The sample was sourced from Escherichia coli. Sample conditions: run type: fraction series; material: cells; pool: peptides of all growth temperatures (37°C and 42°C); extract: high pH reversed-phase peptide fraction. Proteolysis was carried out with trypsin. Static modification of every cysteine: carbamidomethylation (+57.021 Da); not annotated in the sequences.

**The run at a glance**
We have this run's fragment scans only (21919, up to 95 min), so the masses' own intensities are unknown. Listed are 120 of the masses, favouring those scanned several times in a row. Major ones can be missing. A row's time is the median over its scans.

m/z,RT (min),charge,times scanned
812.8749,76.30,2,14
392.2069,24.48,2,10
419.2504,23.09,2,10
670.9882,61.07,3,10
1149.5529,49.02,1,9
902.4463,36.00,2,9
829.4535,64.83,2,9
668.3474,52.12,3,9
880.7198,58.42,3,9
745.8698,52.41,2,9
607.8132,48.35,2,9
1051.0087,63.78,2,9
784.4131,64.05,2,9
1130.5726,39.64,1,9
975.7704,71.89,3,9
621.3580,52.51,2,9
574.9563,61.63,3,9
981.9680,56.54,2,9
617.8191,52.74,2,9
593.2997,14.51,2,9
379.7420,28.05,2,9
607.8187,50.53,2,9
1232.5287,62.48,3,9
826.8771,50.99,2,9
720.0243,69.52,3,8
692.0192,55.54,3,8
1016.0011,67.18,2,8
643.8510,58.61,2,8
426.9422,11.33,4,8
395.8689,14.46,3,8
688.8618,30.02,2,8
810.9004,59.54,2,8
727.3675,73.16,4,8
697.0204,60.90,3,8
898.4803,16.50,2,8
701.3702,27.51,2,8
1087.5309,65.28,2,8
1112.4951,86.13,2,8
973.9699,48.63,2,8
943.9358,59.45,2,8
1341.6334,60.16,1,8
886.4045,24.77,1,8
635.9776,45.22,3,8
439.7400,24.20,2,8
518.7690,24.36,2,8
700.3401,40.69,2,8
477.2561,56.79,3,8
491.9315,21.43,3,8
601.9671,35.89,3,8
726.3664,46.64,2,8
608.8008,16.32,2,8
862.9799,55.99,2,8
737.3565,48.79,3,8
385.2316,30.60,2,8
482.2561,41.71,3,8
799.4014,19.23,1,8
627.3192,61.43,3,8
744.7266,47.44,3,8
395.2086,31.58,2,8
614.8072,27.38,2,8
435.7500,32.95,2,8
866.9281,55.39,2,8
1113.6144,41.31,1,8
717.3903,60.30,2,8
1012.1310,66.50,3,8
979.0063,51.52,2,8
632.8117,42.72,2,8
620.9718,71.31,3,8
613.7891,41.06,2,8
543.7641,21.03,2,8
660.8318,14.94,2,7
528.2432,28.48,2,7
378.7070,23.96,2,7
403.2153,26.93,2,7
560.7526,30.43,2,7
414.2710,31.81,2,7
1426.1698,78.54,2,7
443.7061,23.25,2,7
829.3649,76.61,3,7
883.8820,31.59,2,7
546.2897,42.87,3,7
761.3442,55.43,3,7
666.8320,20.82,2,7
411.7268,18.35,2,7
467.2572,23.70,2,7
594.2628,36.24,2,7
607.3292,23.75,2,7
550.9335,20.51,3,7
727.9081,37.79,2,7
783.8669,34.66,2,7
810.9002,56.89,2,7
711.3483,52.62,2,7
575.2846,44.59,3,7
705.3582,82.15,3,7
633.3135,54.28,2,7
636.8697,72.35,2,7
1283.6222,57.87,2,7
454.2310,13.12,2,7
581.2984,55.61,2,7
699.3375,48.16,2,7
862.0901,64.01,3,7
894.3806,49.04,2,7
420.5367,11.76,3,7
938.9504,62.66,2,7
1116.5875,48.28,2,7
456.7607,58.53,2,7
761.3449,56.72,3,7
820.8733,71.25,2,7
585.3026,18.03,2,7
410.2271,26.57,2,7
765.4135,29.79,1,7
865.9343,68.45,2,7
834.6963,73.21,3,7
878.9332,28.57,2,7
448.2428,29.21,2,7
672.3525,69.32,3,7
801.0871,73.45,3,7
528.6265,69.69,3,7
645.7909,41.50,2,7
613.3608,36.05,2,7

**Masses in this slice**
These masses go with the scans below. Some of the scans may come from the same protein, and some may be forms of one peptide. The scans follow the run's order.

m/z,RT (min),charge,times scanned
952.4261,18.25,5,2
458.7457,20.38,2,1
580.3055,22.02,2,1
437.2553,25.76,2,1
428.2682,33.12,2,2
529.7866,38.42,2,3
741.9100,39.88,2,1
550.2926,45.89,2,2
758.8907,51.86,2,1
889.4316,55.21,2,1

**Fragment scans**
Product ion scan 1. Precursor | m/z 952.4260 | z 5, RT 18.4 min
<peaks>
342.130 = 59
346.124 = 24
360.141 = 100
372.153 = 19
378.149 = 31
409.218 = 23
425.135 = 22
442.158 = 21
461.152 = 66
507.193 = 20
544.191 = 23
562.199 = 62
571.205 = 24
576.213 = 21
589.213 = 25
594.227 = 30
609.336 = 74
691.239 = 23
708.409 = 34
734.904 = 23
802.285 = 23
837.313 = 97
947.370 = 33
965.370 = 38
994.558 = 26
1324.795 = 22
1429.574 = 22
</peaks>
Likeliest peptide: no reliable match

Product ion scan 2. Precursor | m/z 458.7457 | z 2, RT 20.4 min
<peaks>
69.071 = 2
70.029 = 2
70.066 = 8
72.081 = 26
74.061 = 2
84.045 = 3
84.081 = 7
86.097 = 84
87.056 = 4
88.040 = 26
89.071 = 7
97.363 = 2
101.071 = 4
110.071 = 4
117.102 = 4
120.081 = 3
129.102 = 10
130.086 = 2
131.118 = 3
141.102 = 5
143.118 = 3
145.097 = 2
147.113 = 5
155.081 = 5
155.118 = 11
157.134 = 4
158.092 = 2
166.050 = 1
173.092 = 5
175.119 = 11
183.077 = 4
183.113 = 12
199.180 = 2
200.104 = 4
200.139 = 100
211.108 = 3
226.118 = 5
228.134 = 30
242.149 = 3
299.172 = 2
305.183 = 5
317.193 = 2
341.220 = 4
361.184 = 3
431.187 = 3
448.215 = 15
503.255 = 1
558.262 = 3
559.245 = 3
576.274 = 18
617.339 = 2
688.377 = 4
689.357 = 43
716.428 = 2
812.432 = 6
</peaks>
Likeliest peptide: NILQSGER (high, 99%)
Source protein: Ribosomal large subunit pseudouridine synthase C (rluC, P0AA39)
Assignments:
<peaks>
69.071 = 2 "n/a"
70.029 = 2 "n/a"
70.066 = 8 "n/a"
72.081 = 26 "n/a"
74.061 = 2 "n/a"
84.045 = 3 "Imm-E-H2O"
84.081 = 7 "n/a"
86.097 = 84 "Imm-L/I"
87.056 = 4 "a1+"
88.040 = 26 "n/a"
89.071 = 7 "n/a"
97.363 = 2 "n/a"
101.071 = 4 "Imm-Q"
110.071 = 4 "n/a"
117.102 = 4 "n/a"
120.081 = 3 "n/a"
129.102 = 10 "n/a"
130.086 = 2 "n/a"
131.118 = 3 "n/a"
141.102 = 5 "n/a"
143.118 = 3 "n/a"
145.097 = 2 "n/a"
147.113 = 5 "n/a"
155.081 = 5 "n/a"
155.118 = 11 "n/a"
157.134 = 4 "n/a"
158.092 = 2 "y1-NH3+"
166.050 = 1 "n/a"
173.092 = 5 "n/a"
175.119 = 11 "y1+"
183.077 = 4 "n/a"
183.113 = 12 "n/a"
199.180 = 2 "n/a"
200.104 = 4 "n/a"
200.139 = 100 "a2+"
211.108 = 3 "b2-NH3+"
226.118 = 5 "n/a"
228.134 = 30 "b2+"
242.149 = 3 "int(LQ)"
299.172 = 2 "n/a"
305.183 = 5 "n/a"
317.193 = 2 "n/a"
341.220 = 4 "b3+"
361.184 = 3 "y3+"
431.187 = 3 "y4-NH3+"
448.215 = 15 "y4+"
503.255 = 1 "n/a"
558.262 = 3 "y5-H2O+"
559.245 = 3 "y5-NH3+"
576.274 = 18 "y5+"
617.339 = 2 "n/a"
688.377 = 4 "n/a"
689.357 = 43 "y6+"
716.428 = 2 "n/a"
812.432 = 6 "n/a"
</peaks>

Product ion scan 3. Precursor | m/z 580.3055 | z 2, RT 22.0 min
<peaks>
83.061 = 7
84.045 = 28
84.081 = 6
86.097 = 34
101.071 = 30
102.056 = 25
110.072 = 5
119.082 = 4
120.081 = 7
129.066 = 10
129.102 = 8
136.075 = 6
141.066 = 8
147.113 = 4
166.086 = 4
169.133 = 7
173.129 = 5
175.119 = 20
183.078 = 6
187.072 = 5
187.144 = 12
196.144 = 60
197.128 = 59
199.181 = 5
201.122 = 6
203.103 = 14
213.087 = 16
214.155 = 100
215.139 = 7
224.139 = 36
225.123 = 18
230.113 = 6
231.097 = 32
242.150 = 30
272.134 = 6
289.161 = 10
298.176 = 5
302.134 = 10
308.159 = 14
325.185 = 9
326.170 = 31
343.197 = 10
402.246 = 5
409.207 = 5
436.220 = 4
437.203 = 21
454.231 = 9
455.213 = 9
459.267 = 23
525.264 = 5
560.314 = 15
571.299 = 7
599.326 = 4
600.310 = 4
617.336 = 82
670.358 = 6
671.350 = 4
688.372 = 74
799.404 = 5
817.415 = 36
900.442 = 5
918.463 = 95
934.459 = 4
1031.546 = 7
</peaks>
Likeliest peptide: QLTEAGTGLNR (high, 99%)
Source protein: Ribosomal large subunit pseudouridine synthase C (rluC, P0AA39)
Assignments:
<peaks>
83.061 = 7 "n/a"
84.045 = 28 "Imm-E-H2O"
84.081 = 6 "n/a"
86.097 = 34 "Imm-L/I"
101.071 = 30 "a1+"
102.056 = 25 "Imm-E"
110.072 = 5 "n/a"
119.082 = 4 "n/a"
120.081 = 7 "n/a"
129.066 = 10 "int(AG)"
129.102 = 8 "n/a"
136.075 = 6 "n/a"
141.066 = 8 "n/a"
147.113 = 4 "n/a"
166.086 = 4 "n/a"
169.133 = 7 "n/a"
173.129 = 5 "n/a"
175.119 = 20 "y1+"
183.078 = 6 "n/a"
187.072 = 5 "n/a"
187.144 = 12 "int(LT-CO)"
196.144 = 60 "n/a"
197.128 = 59 "int(LT-H2O)"
199.181 = 5 "n/a"
201.122 = 6 "n/a"
203.103 = 14 "int(TE-CO)"
213.087 = 16 "int(TE-H2O)"
214.155 = 100 "a2+"
215.139 = 7 "int(LT)"
224.139 = 36 "b2-H2O+"
225.123 = 18 "b2-NH3+"
230.113 = 6 "int(AGT)"
231.097 = 32 "int(TE)"
242.150 = 30 "b2+"
272.134 = 6 "y2-NH3+"
289.161 = 10 "y2+"
298.176 = 5 "n/a"
302.134 = 10 "int(TEA)"
308.159 = 14 "n/a"
325.185 = 9 "b3-H2O+"
326.170 = 31 "b3-NH3+"
343.197 = 10 "b3+"
402.246 = 5 "y3+"
409.207 = 5 "y8++"
436.220 = 4 "n/a"
437.203 = 21 "n/a"
454.231 = 9 "b4-H2O+"
455.213 = 9 "b4-NH3+"
459.267 = 23 "y4+"
525.264 = 5 "b5-H2O+"
560.314 = 15 "y5+"
571.299 = 7 "parent-H2O++"
599.326 = 4 "y6-H2O+"
600.310 = 4 "n/a"
617.336 = 82 "y6+"
670.358 = 6 "y7-H2O+"
671.350 = 4 "y7-NH3+"
688.372 = 74 "y7+"
799.404 = 5 "y8-H2O+"
817.415 = 36 "y8+"
900.442 = 5 "n/a"
918.463 = 95 "y9+"
934.459 = 4 "n/a"
1031.546 = 7 "y10+"
</peaks>

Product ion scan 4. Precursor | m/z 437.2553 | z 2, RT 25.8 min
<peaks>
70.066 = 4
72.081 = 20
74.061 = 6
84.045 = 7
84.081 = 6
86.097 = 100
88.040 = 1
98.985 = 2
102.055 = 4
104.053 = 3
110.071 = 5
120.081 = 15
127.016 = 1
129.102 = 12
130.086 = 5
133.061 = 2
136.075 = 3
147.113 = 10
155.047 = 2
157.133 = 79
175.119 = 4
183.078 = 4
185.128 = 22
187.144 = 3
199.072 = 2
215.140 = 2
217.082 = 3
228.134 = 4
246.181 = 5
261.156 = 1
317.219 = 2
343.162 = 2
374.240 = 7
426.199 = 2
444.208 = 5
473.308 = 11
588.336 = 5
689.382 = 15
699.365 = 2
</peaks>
Likeliest peptide: ALTDVGAVK (high, 99%)
Source protein: Ribosomal RNA large subunit methyltransferase F (rlmF, Q8X7W6)
Assignments:
<peaks>
70.066 = 4 "n/a"
72.081 = 20 "Imm-V"
74.061 = 6 "Imm-T"
84.045 = 7 "n/a"
84.081 = 6 "Imm-K-NH3"
86.097 = 100 "Imm-L/I"
88.040 = 1 "Imm-D"
98.985 = 2 "n/a"
102.055 = 4 "n/a"
104.053 = 3 "n/a"
110.071 = 5 "n/a"
120.081 = 15 "n/a"
127.016 = 1 "n/a"
129.102 = 12 "y1-H2O+"
130.086 = 5 "y1-NH3+"
133.061 = 2 "n/a"
136.075 = 3 "n/a"
147.113 = 10 "y1+"
155.047 = 2 "n/a"
157.133 = 79 "a2+"
175.119 = 4 "n/a"
183.078 = 4 "n/a"
185.128 = 22 "b2+"
187.144 = 3 "int(LT-CO)"
199.072 = 2 "int(TD-H2O)"
215.140 = 2 "int(LT)"
217.082 = 3 "int(TD)"
228.134 = 4 "int(VGA)"
246.181 = 5 "y2+"
261.156 = 1 "n/a"
317.219 = 2 "y3+"
343.162 = 2 "int(DVGA)"
374.240 = 7 "y4+"
426.199 = 2 "n/a"
444.208 = 5 "n/a"
473.308 = 11 "y5+"
588.336 = 5 "y6+"
689.382 = 15 "y7+"
699.365 = 2 "n/a"
</peaks>

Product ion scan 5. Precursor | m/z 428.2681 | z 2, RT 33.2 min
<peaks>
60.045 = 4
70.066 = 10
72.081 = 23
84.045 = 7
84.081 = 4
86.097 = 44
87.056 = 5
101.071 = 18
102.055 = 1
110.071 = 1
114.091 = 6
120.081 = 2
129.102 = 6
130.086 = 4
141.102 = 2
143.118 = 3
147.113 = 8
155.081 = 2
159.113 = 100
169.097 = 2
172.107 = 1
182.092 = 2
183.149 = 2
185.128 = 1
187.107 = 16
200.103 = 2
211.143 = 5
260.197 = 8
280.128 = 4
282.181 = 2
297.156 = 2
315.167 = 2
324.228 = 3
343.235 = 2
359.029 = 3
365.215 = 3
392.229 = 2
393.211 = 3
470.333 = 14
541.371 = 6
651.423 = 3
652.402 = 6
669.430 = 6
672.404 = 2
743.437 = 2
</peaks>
Likeliest peptide: SVQAPLLK (high, 99%)
Source protein: Ribosomal large subunit pseudouridine synthase C (rluC, P0AA39)
Assignments:
<peaks>
60.045 = 4 "a1+"
70.066 = 10 "Imm-P"
72.081 = 23 "Imm-V"
84.045 = 7 "Imm-Q-NH3"
84.081 = 4 "Imm-K-NH3"
86.097 = 44 "Imm-L/I"
87.056 = 5 "n/a"
101.071 = 18 "Imm-Q"
102.055 = 1 "n/a"
110.071 = 1 "n/a"
114.091 = 6 "n/a"
120.081 = 2 "n/a"
129.102 = 6 "y1-H2O+"
130.086 = 4 "y1-NH3+"
141.102 = 2 "n/a"
143.118 = 3 "n/a"
147.113 = 8 "y1+"
155.081 = 2 "n/a"
159.113 = 100 "a2+"
169.097 = 2 "b2-H2O+"
172.107 = 1 "int(QA-CO)"
182.092 = 2 "n/a"
183.149 = 2 "int(PL-CO)"
185.128 = 1 "n/a"
187.107 = 16 "b2+"
200.103 = 2 "int(QA)"
211.143 = 5 "int(PL)"
260.197 = 8 "y2+"
280.128 = 4 "n/a"
282.181 = 2 "int(APL)"
297.156 = 2 "b3-H2O+"
315.167 = 2 "b3+"
324.228 = 3 "int(PLL)"
343.235 = 2 "n/a"
359.029 = 3 "n/a"
365.215 = 3 "n/a"
392.229 = 2 "n/a"
393.211 = 3 "n/a"
470.333 = 14 "y4+"
541.371 = 6 "y5+"
651.423 = 3 "n/a"
652.402 = 6 "y6-NH3+"
669.430 = 6 "y6+"
672.404 = 2 "n/a"
743.437 = 2 "n/a"
</peaks>

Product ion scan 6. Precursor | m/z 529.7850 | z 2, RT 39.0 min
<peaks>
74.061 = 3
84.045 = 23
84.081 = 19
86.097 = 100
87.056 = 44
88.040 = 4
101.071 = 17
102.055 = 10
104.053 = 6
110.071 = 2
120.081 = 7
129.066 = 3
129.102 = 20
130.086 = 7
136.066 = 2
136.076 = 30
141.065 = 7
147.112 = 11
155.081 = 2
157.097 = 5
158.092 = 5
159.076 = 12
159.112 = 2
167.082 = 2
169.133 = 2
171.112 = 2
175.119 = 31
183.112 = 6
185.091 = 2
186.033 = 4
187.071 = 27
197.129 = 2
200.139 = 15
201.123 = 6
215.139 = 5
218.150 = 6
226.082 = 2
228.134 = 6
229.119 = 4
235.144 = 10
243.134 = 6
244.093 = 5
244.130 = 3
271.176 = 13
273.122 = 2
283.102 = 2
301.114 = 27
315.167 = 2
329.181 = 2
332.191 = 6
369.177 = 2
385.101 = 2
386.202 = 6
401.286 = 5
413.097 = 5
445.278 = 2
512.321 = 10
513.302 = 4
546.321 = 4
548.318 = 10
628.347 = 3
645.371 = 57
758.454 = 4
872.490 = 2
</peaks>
Likeliest peptide: GENLPPLYR (high, 99%)
Source protein: Ribosomal RNA large subunit methyltransferase F (rlmF, Q8X7W6)
Assignments:
<peaks>
74.061 = 3 "n/a"
84.045 = 23 "Imm-E-H2O"
84.081 = 19 "n/a"
86.097 = 100 "Imm-L/I"
87.056 = 44 "Imm-N"
88.040 = 4 "n/a"
101.071 = 17 "n/a"
102.055 = 10 "Imm-E"
104.053 = 6 "n/a"
110.071 = 2 "n/a"
120.081 = 7 "n/a"
129.066 = 3 "n/a"
129.102 = 20 "n/a"
130.086 = 7 "n/a"
136.066 = 2 "n/a"
136.076 = 30 "Imm-Y"
141.065 = 7 "n/a"
147.112 = 11 "n/a"
155.081 = 2 "n/a"
157.097 = 5 "n/a"
158.092 = 5 "y1-NH3+"
159.076 = 12 "a2+"
159.112 = 2 "n/a"
167.082 = 2 "n/a"
169.133 = 2 "n/a"
171.112 = 2 "n/a"
175.119 = 31 "y1+"
183.112 = 6 "n/a"
185.091 = 2 "n/a"
186.033 = 4 "n/a"
187.071 = 27 "b2+"
197.129 = 2 "n/a"
200.139 = 15 "int(NL-CO)"
201.123 = 6 "n/a"
215.139 = 5 "n/a"
218.150 = 6 "n/a"
226.082 = 2 "int(EN-H2O)"
228.134 = 6 "int(NL)"
229.119 = 4 "n/a"
235.144 = 10 "n/a"
243.134 = 6 "n/a"
244.093 = 5 "int(EN)"
244.130 = 3 "n/a"
271.176 = 13 "n/a"
273.122 = 2 "a3+"
283.102 = 2 "b3-H2O+"
301.114 = 27 "b3+"
315.167 = 2 "n/a"
329.181 = 2 "n/a"
332.191 = 6 "n/a"
369.177 = 2 "n/a"
385.101 = 2 "n/a"
386.202 = 6 "n/a"
401.286 = 5 "n/a"
413.097 = 5 "n/a"
445.278 = 2 "n/a"
512.321 = 10 "n/a"
513.302 = 4 "n/a"
546.321 = 4 "n/a"
548.318 = 10 "y4+"
628.347 = 3 "y5-NH3+"
645.371 = 57 "y5+"
758.454 = 4 "y6+"
872.490 = 2 "y7+"
</peaks>

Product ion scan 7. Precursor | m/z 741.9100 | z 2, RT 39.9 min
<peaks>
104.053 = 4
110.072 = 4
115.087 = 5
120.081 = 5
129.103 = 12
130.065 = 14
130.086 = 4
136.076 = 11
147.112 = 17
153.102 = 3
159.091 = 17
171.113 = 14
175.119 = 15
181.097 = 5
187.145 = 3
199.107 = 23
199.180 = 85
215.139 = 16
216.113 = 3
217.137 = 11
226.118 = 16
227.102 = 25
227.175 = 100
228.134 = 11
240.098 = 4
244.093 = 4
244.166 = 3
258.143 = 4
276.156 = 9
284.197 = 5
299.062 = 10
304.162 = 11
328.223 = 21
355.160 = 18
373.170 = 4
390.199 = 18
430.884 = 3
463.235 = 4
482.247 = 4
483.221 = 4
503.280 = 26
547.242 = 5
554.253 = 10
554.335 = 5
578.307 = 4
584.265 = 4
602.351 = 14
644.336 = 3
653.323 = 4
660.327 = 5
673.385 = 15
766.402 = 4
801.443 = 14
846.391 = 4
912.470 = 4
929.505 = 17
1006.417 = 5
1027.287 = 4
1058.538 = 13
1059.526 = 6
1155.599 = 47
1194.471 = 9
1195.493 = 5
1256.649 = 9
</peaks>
Likeliest peptide: LLTPEQQAVLNEK (high, 99%)
Source protein: Periplasmic protein CpxP (cpxP, P0AE85)
Assignments:
<peaks>
104.053 = 4 "n/a"
110.072 = 4 "n/a"
115.087 = 5 "n/a"
120.081 = 5 "n/a"
129.103 = 12 "y1-H2O+"
130.065 = 14 "n/a"
130.086 = 4 "y1-NH3+"
136.076 = 11 "n/a"
147.112 = 17 "y1+"
153.102 = 3 "n/a"
159.091 = 17 "n/a"
171.113 = 14 "int(AV)"
175.119 = 15 "n/a"
181.097 = 5 "int(TP-H2O)"
187.145 = 3 "int(LT-CO)"
199.107 = 23 "int(TP)"
199.180 = 85 "a2+"
215.139 = 16 "int(LT)"
216.113 = 3 "n/a"
217.137 = 11 "n/a"
226.118 = 16 "n/a"
227.102 = 25 "int(PE)"
227.175 = 100 "b2+"
228.134 = 11 "int(LN)"
240.098 = 4 "n/a"
244.093 = 4 "int(NE)"
244.166 = 3 "n/a"
258.143 = 4 "y2-H2O+"
276.156 = 9 "y2+"
284.197 = 5 "int(AVL)"
299.062 = 10 "n/a"
304.162 = 11 "n/a"
328.223 = 21 "b3+"
355.160 = 18 "int(PEQ)"
373.170 = 4 "y3-NH3+"
390.199 = 18 "y3+"
430.884 = 3 "n/a"
463.235 = 4 "n/a"
482.247 = 4 "n/a"
483.221 = 4 "int(PEQQ)"
503.280 = 26 "y4+"
547.242 = 5 "n/a"
554.253 = 10 "int(PEQQA)"
554.335 = 5 "n/a"
578.307 = 4 "y10++"
584.265 = 4 "n/a"
602.351 = 14 "y5+"
644.336 = 3 "n/a"
653.323 = 4 "int(PEQQAV)"
660.327 = 5 "n/a"
673.385 = 15 "y6+"
766.402 = 4 "n/a"
801.443 = 14 "y7+"
846.391 = 4 "n/a"
912.470 = 4 "y8-NH3+"
929.505 = 17 "y8+"
1006.417 = 5 "n/a"
1027.287 = 4 "n/a"
1058.538 = 13 "y9+"
1059.526 = 6 "n/a"
1155.599 = 47 "y10+"
1194.471 = 9 "n/a"
1195.493 = 5 "n/a"
1256.649 = 9 "y11+"
</peaks>

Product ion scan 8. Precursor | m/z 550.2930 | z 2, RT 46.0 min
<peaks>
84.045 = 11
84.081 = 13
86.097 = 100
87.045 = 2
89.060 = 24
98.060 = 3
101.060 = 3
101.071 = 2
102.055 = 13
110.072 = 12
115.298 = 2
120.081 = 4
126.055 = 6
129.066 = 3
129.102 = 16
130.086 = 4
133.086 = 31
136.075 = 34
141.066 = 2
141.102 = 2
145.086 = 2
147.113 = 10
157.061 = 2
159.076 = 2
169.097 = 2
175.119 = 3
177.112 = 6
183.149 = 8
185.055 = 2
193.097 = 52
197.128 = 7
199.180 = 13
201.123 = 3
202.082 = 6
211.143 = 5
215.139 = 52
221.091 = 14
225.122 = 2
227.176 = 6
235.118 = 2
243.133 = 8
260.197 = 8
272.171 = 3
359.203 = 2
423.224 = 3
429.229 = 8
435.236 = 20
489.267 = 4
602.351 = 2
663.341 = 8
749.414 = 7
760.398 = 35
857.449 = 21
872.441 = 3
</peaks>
Likeliest peptide: EIPPLDYPR (high, 99%)
Source protein: tRNA-dihydrouridine(20/20a) synthase (dusA, Q8X5V6)
Assignments:
<peaks>
84.045 = 11 "Imm-E-H2O"
84.081 = 13 "n/a"
86.097 = 100 "Imm-L/I"
87.045 = 2 "n/a"
89.060 = 24 "n/a"
98.060 = 3 "n/a"
101.060 = 3 "n/a"
101.071 = 2 "n/a"
102.055 = 13 "a1+"
110.072 = 12 "n/a"
115.298 = 2 "n/a"
120.081 = 4 "n/a"
126.055 = 6 "n/a"
129.066 = 3 "n/a"
129.102 = 16 "n/a"
130.086 = 4 "n/a"
133.086 = 31 "n/a"
136.075 = 34 "Imm-Y"
141.066 = 2 "n/a"
141.102 = 2 "n/a"
145.086 = 2 "n/a"
147.113 = 10 "n/a"
157.061 = 2 "n/a"
159.076 = 2 "n/a"
169.097 = 2 "n/a"
175.119 = 3 "y1+"
177.112 = 6 "n/a"
183.149 = 8 "int(IP-CO)"
185.055 = 2 "n/a"
193.097 = 52 "n/a"
197.128 = 7 "n/a"
199.180 = 13 "n/a"
201.123 = 3 "n/a"
202.082 = 6 "n/a"
211.143 = 5 "int(IP)"
215.139 = 52 "a2+"
221.091 = 14 "n/a"
225.122 = 2 "b2-H2O+"
227.176 = 6 "n/a"
235.118 = 2 "n/a"
243.133 = 8 "b2+"
260.197 = 8 "n/a"
272.171 = 3 "y2+"
359.203 = 2 "n/a"
423.224 = 3 "int(PPLD)"
429.229 = 8 "y7++"
435.236 = 20 "y3+"
489.267 = 4 "n/a"
602.351 = 2 "n/a"
663.341 = 8 "y5+"
749.414 = 7 "n/a"
760.398 = 35 "y6+"
857.449 = 21 "y7+"
872.441 = 3 "n/a"
</peaks>

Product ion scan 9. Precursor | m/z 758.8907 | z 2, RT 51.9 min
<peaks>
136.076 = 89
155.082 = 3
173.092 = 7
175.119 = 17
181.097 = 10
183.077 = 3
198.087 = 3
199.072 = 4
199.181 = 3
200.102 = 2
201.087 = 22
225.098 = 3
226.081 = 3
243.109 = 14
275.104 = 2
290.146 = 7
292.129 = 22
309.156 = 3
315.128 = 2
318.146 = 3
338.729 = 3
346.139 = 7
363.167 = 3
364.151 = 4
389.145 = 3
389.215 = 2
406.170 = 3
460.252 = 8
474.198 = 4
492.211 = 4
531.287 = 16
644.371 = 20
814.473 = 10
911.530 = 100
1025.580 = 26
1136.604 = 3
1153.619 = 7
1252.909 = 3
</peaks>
Likeliest peptide: EAYQNPGILAAVDR (high, 99%)
Source protein: tRNA-dihydrouridine(20/20a) synthase (dusA, Q8X5V6)
Assignments:
<peaks>
136.076 = 89 "Imm-Y"
155.082 = 3 "int(PG)"
173.092 = 7 "a2+"
175.119 = 17 "y1+"
181.097 = 10 "n/a"
183.077 = 3 "b2-H2O+"
198.087 = 3 "n/a"
199.072 = 4 "n/a"
199.181 = 3 "n/a"
200.102 = 2 "n/a"
201.087 = 22 "b2+"
225.098 = 3 "n/a"
226.081 = 3 "n/a"
243.109 = 14 "int(QN)"
275.104 = 2 "n/a"
290.146 = 7 "y2+"
292.129 = 22 "int(YQ)"
309.156 = 3 "n/a"
315.128 = 2 "n/a"
318.146 = 3 "n/a"
338.729 = 3 "n/a"
346.139 = 7 "b3-H2O+"
363.167 = 3 "int(AYQ)"
364.151 = 4 "b3+"
389.145 = 3 "n/a"
389.215 = 2 "y3+"
406.170 = 3 "int(YQN)"
460.252 = 8 "y4+"
474.198 = 4 "b4-H2O+"
492.211 = 4 "b4+"
531.287 = 16 "y5+"
644.371 = 20 "y6+"
814.473 = 10 "y8+"
911.530 = 100 "y9+"
1025.580 = 26 "y10+"
1136.604 = 3 "y11-NH3+"
1153.619 = 7 "y11+"
1252.909 = 3 "n/a"
</peaks>

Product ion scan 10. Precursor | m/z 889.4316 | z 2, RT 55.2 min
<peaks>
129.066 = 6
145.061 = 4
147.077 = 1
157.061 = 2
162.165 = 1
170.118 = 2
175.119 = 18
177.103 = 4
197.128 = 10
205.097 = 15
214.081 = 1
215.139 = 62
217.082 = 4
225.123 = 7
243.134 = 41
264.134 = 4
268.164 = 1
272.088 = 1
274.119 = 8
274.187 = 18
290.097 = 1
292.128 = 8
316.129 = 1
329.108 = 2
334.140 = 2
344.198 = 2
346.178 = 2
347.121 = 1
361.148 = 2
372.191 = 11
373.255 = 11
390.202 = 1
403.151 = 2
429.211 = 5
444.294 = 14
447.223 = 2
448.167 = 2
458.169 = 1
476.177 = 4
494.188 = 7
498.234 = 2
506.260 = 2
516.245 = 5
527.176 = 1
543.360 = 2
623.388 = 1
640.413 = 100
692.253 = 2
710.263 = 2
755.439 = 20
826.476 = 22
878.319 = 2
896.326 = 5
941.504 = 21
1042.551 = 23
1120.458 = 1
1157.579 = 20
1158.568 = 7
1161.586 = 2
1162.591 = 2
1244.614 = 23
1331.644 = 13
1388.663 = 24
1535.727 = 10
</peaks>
Likeliest peptide: EIFGSSDTDADPVAVVR (high, 99%)
Source protein: tRNA-dihydrouridine(20/20a) synthase (dusA, Q8X5V6)
Assignments:
<peaks>
129.066 = 6 "n/a"
145.061 = 4 "int(GS)"
147.077 = 1 "n/a"
157.061 = 2 "n/a"
162.165 = 1 "n/a"
170.118 = 2 "n/a"
175.119 = 18 "y1+"
177.103 = 4 "int(FG-CO)"
197.128 = 10 "int(PV)"
205.097 = 15 "int(FG)"
214.081 = 1 "n/a"
215.139 = 62 "a2+"
217.082 = 4 "int(DT)"
225.123 = 7 "b2-H2O+"
243.134 = 41 "b2+"
264.134 = 4 "n/a"
268.164 = 1 "int(PVA)"
272.088 = 1 "int(SSD-H2O)"
274.119 = 8 "int(FGS-H2O)"
274.187 = 18 "y2+"
290.097 = 1 "int(SSD)"
292.128 = 8 "int(FGS)"
316.129 = 1 "n/a"
329.108 = 2 "n/a"
334.140 = 2 "n/a"
344.198 = 2 "n/a"
346.178 = 2 "n/a"
347.121 = 1 "int(GSSD)"
361.148 = 2 "n/a"
372.191 = 11 "b3-H2O+"
373.255 = 11 "y3+"
390.202 = 1 "b3+"
403.151 = 2 "n/a"
429.211 = 5 "b4-H2O+"
444.294 = 14 "y4+"
447.223 = 2 "b4+"
448.167 = 2 "n/a"
458.169 = 1 "n/a"
476.177 = 4 "n/a"
494.188 = 7 "n/a"
498.234 = 2 "n/a"
506.260 = 2 "n/a"
516.245 = 5 "b5-H2O+"
527.176 = 1 "n/a"
543.360 = 2 "y5+"
623.388 = 1 "y6-NH3+"
640.413 = 100 "y6+"
692.253 = 2 "n/a"
710.263 = 2 "n/a"
755.439 = 20 "y7+"
826.476 = 22 "y8+"
878.319 = 2 "n/a"
896.326 = 5 "n/a"
941.504 = 21 "y9+"
1042.551 = 23 "y10+"
1120.458 = 1 "n/a"
1157.579 = 20 "y11+"
1158.568 = 7 "n/a"
1161.586 = 2 "n/a"
1162.591 = 2 "n/a"
1244.614 = 23 "y12+"
1331.644 = 13 "y13+"
1388.663 = 24 "y14+"
1535.727 = 10 "y15+"
</peaks>

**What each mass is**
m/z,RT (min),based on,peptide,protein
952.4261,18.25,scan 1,no label,-
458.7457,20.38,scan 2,NILQSGER,rluC
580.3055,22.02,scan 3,QLTEAGTGLNR,rluC
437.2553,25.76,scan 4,ALTDVGAVK,rlmF
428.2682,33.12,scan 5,SVQAPLLK,rluC
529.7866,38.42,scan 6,GENLPPLYR,rlmF
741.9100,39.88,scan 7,LLTPEQQAVLNEK,cpxP
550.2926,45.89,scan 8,EIPPLDYPR,dusA
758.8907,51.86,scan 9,EAYQNPGILAAVDR,dusA
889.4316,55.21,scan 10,EIFGSSDTDADPVAVVR,dusA

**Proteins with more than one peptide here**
- Scans 2, 3 and 5: 3 peptides of Ribosomal large subunit pseudouridine synthase C (rluC, P0AA39). These scans cover residues 190-205 and 269-279 of its 319 residues.
- Scans 4 and 6: 2 peptides of Ribosomal RNA large subunit methyltransferase F (rlmF, Q8X7W6). These scans cover residues 257-274 of its 308 residues.
- Scans 8, 9 and 10: 3 peptides of tRNA-dihydrouridine(20/20a) synthase (dusA, Q8X5V6). These scans cover residues 202-210 and 250-280 of its 345 residues.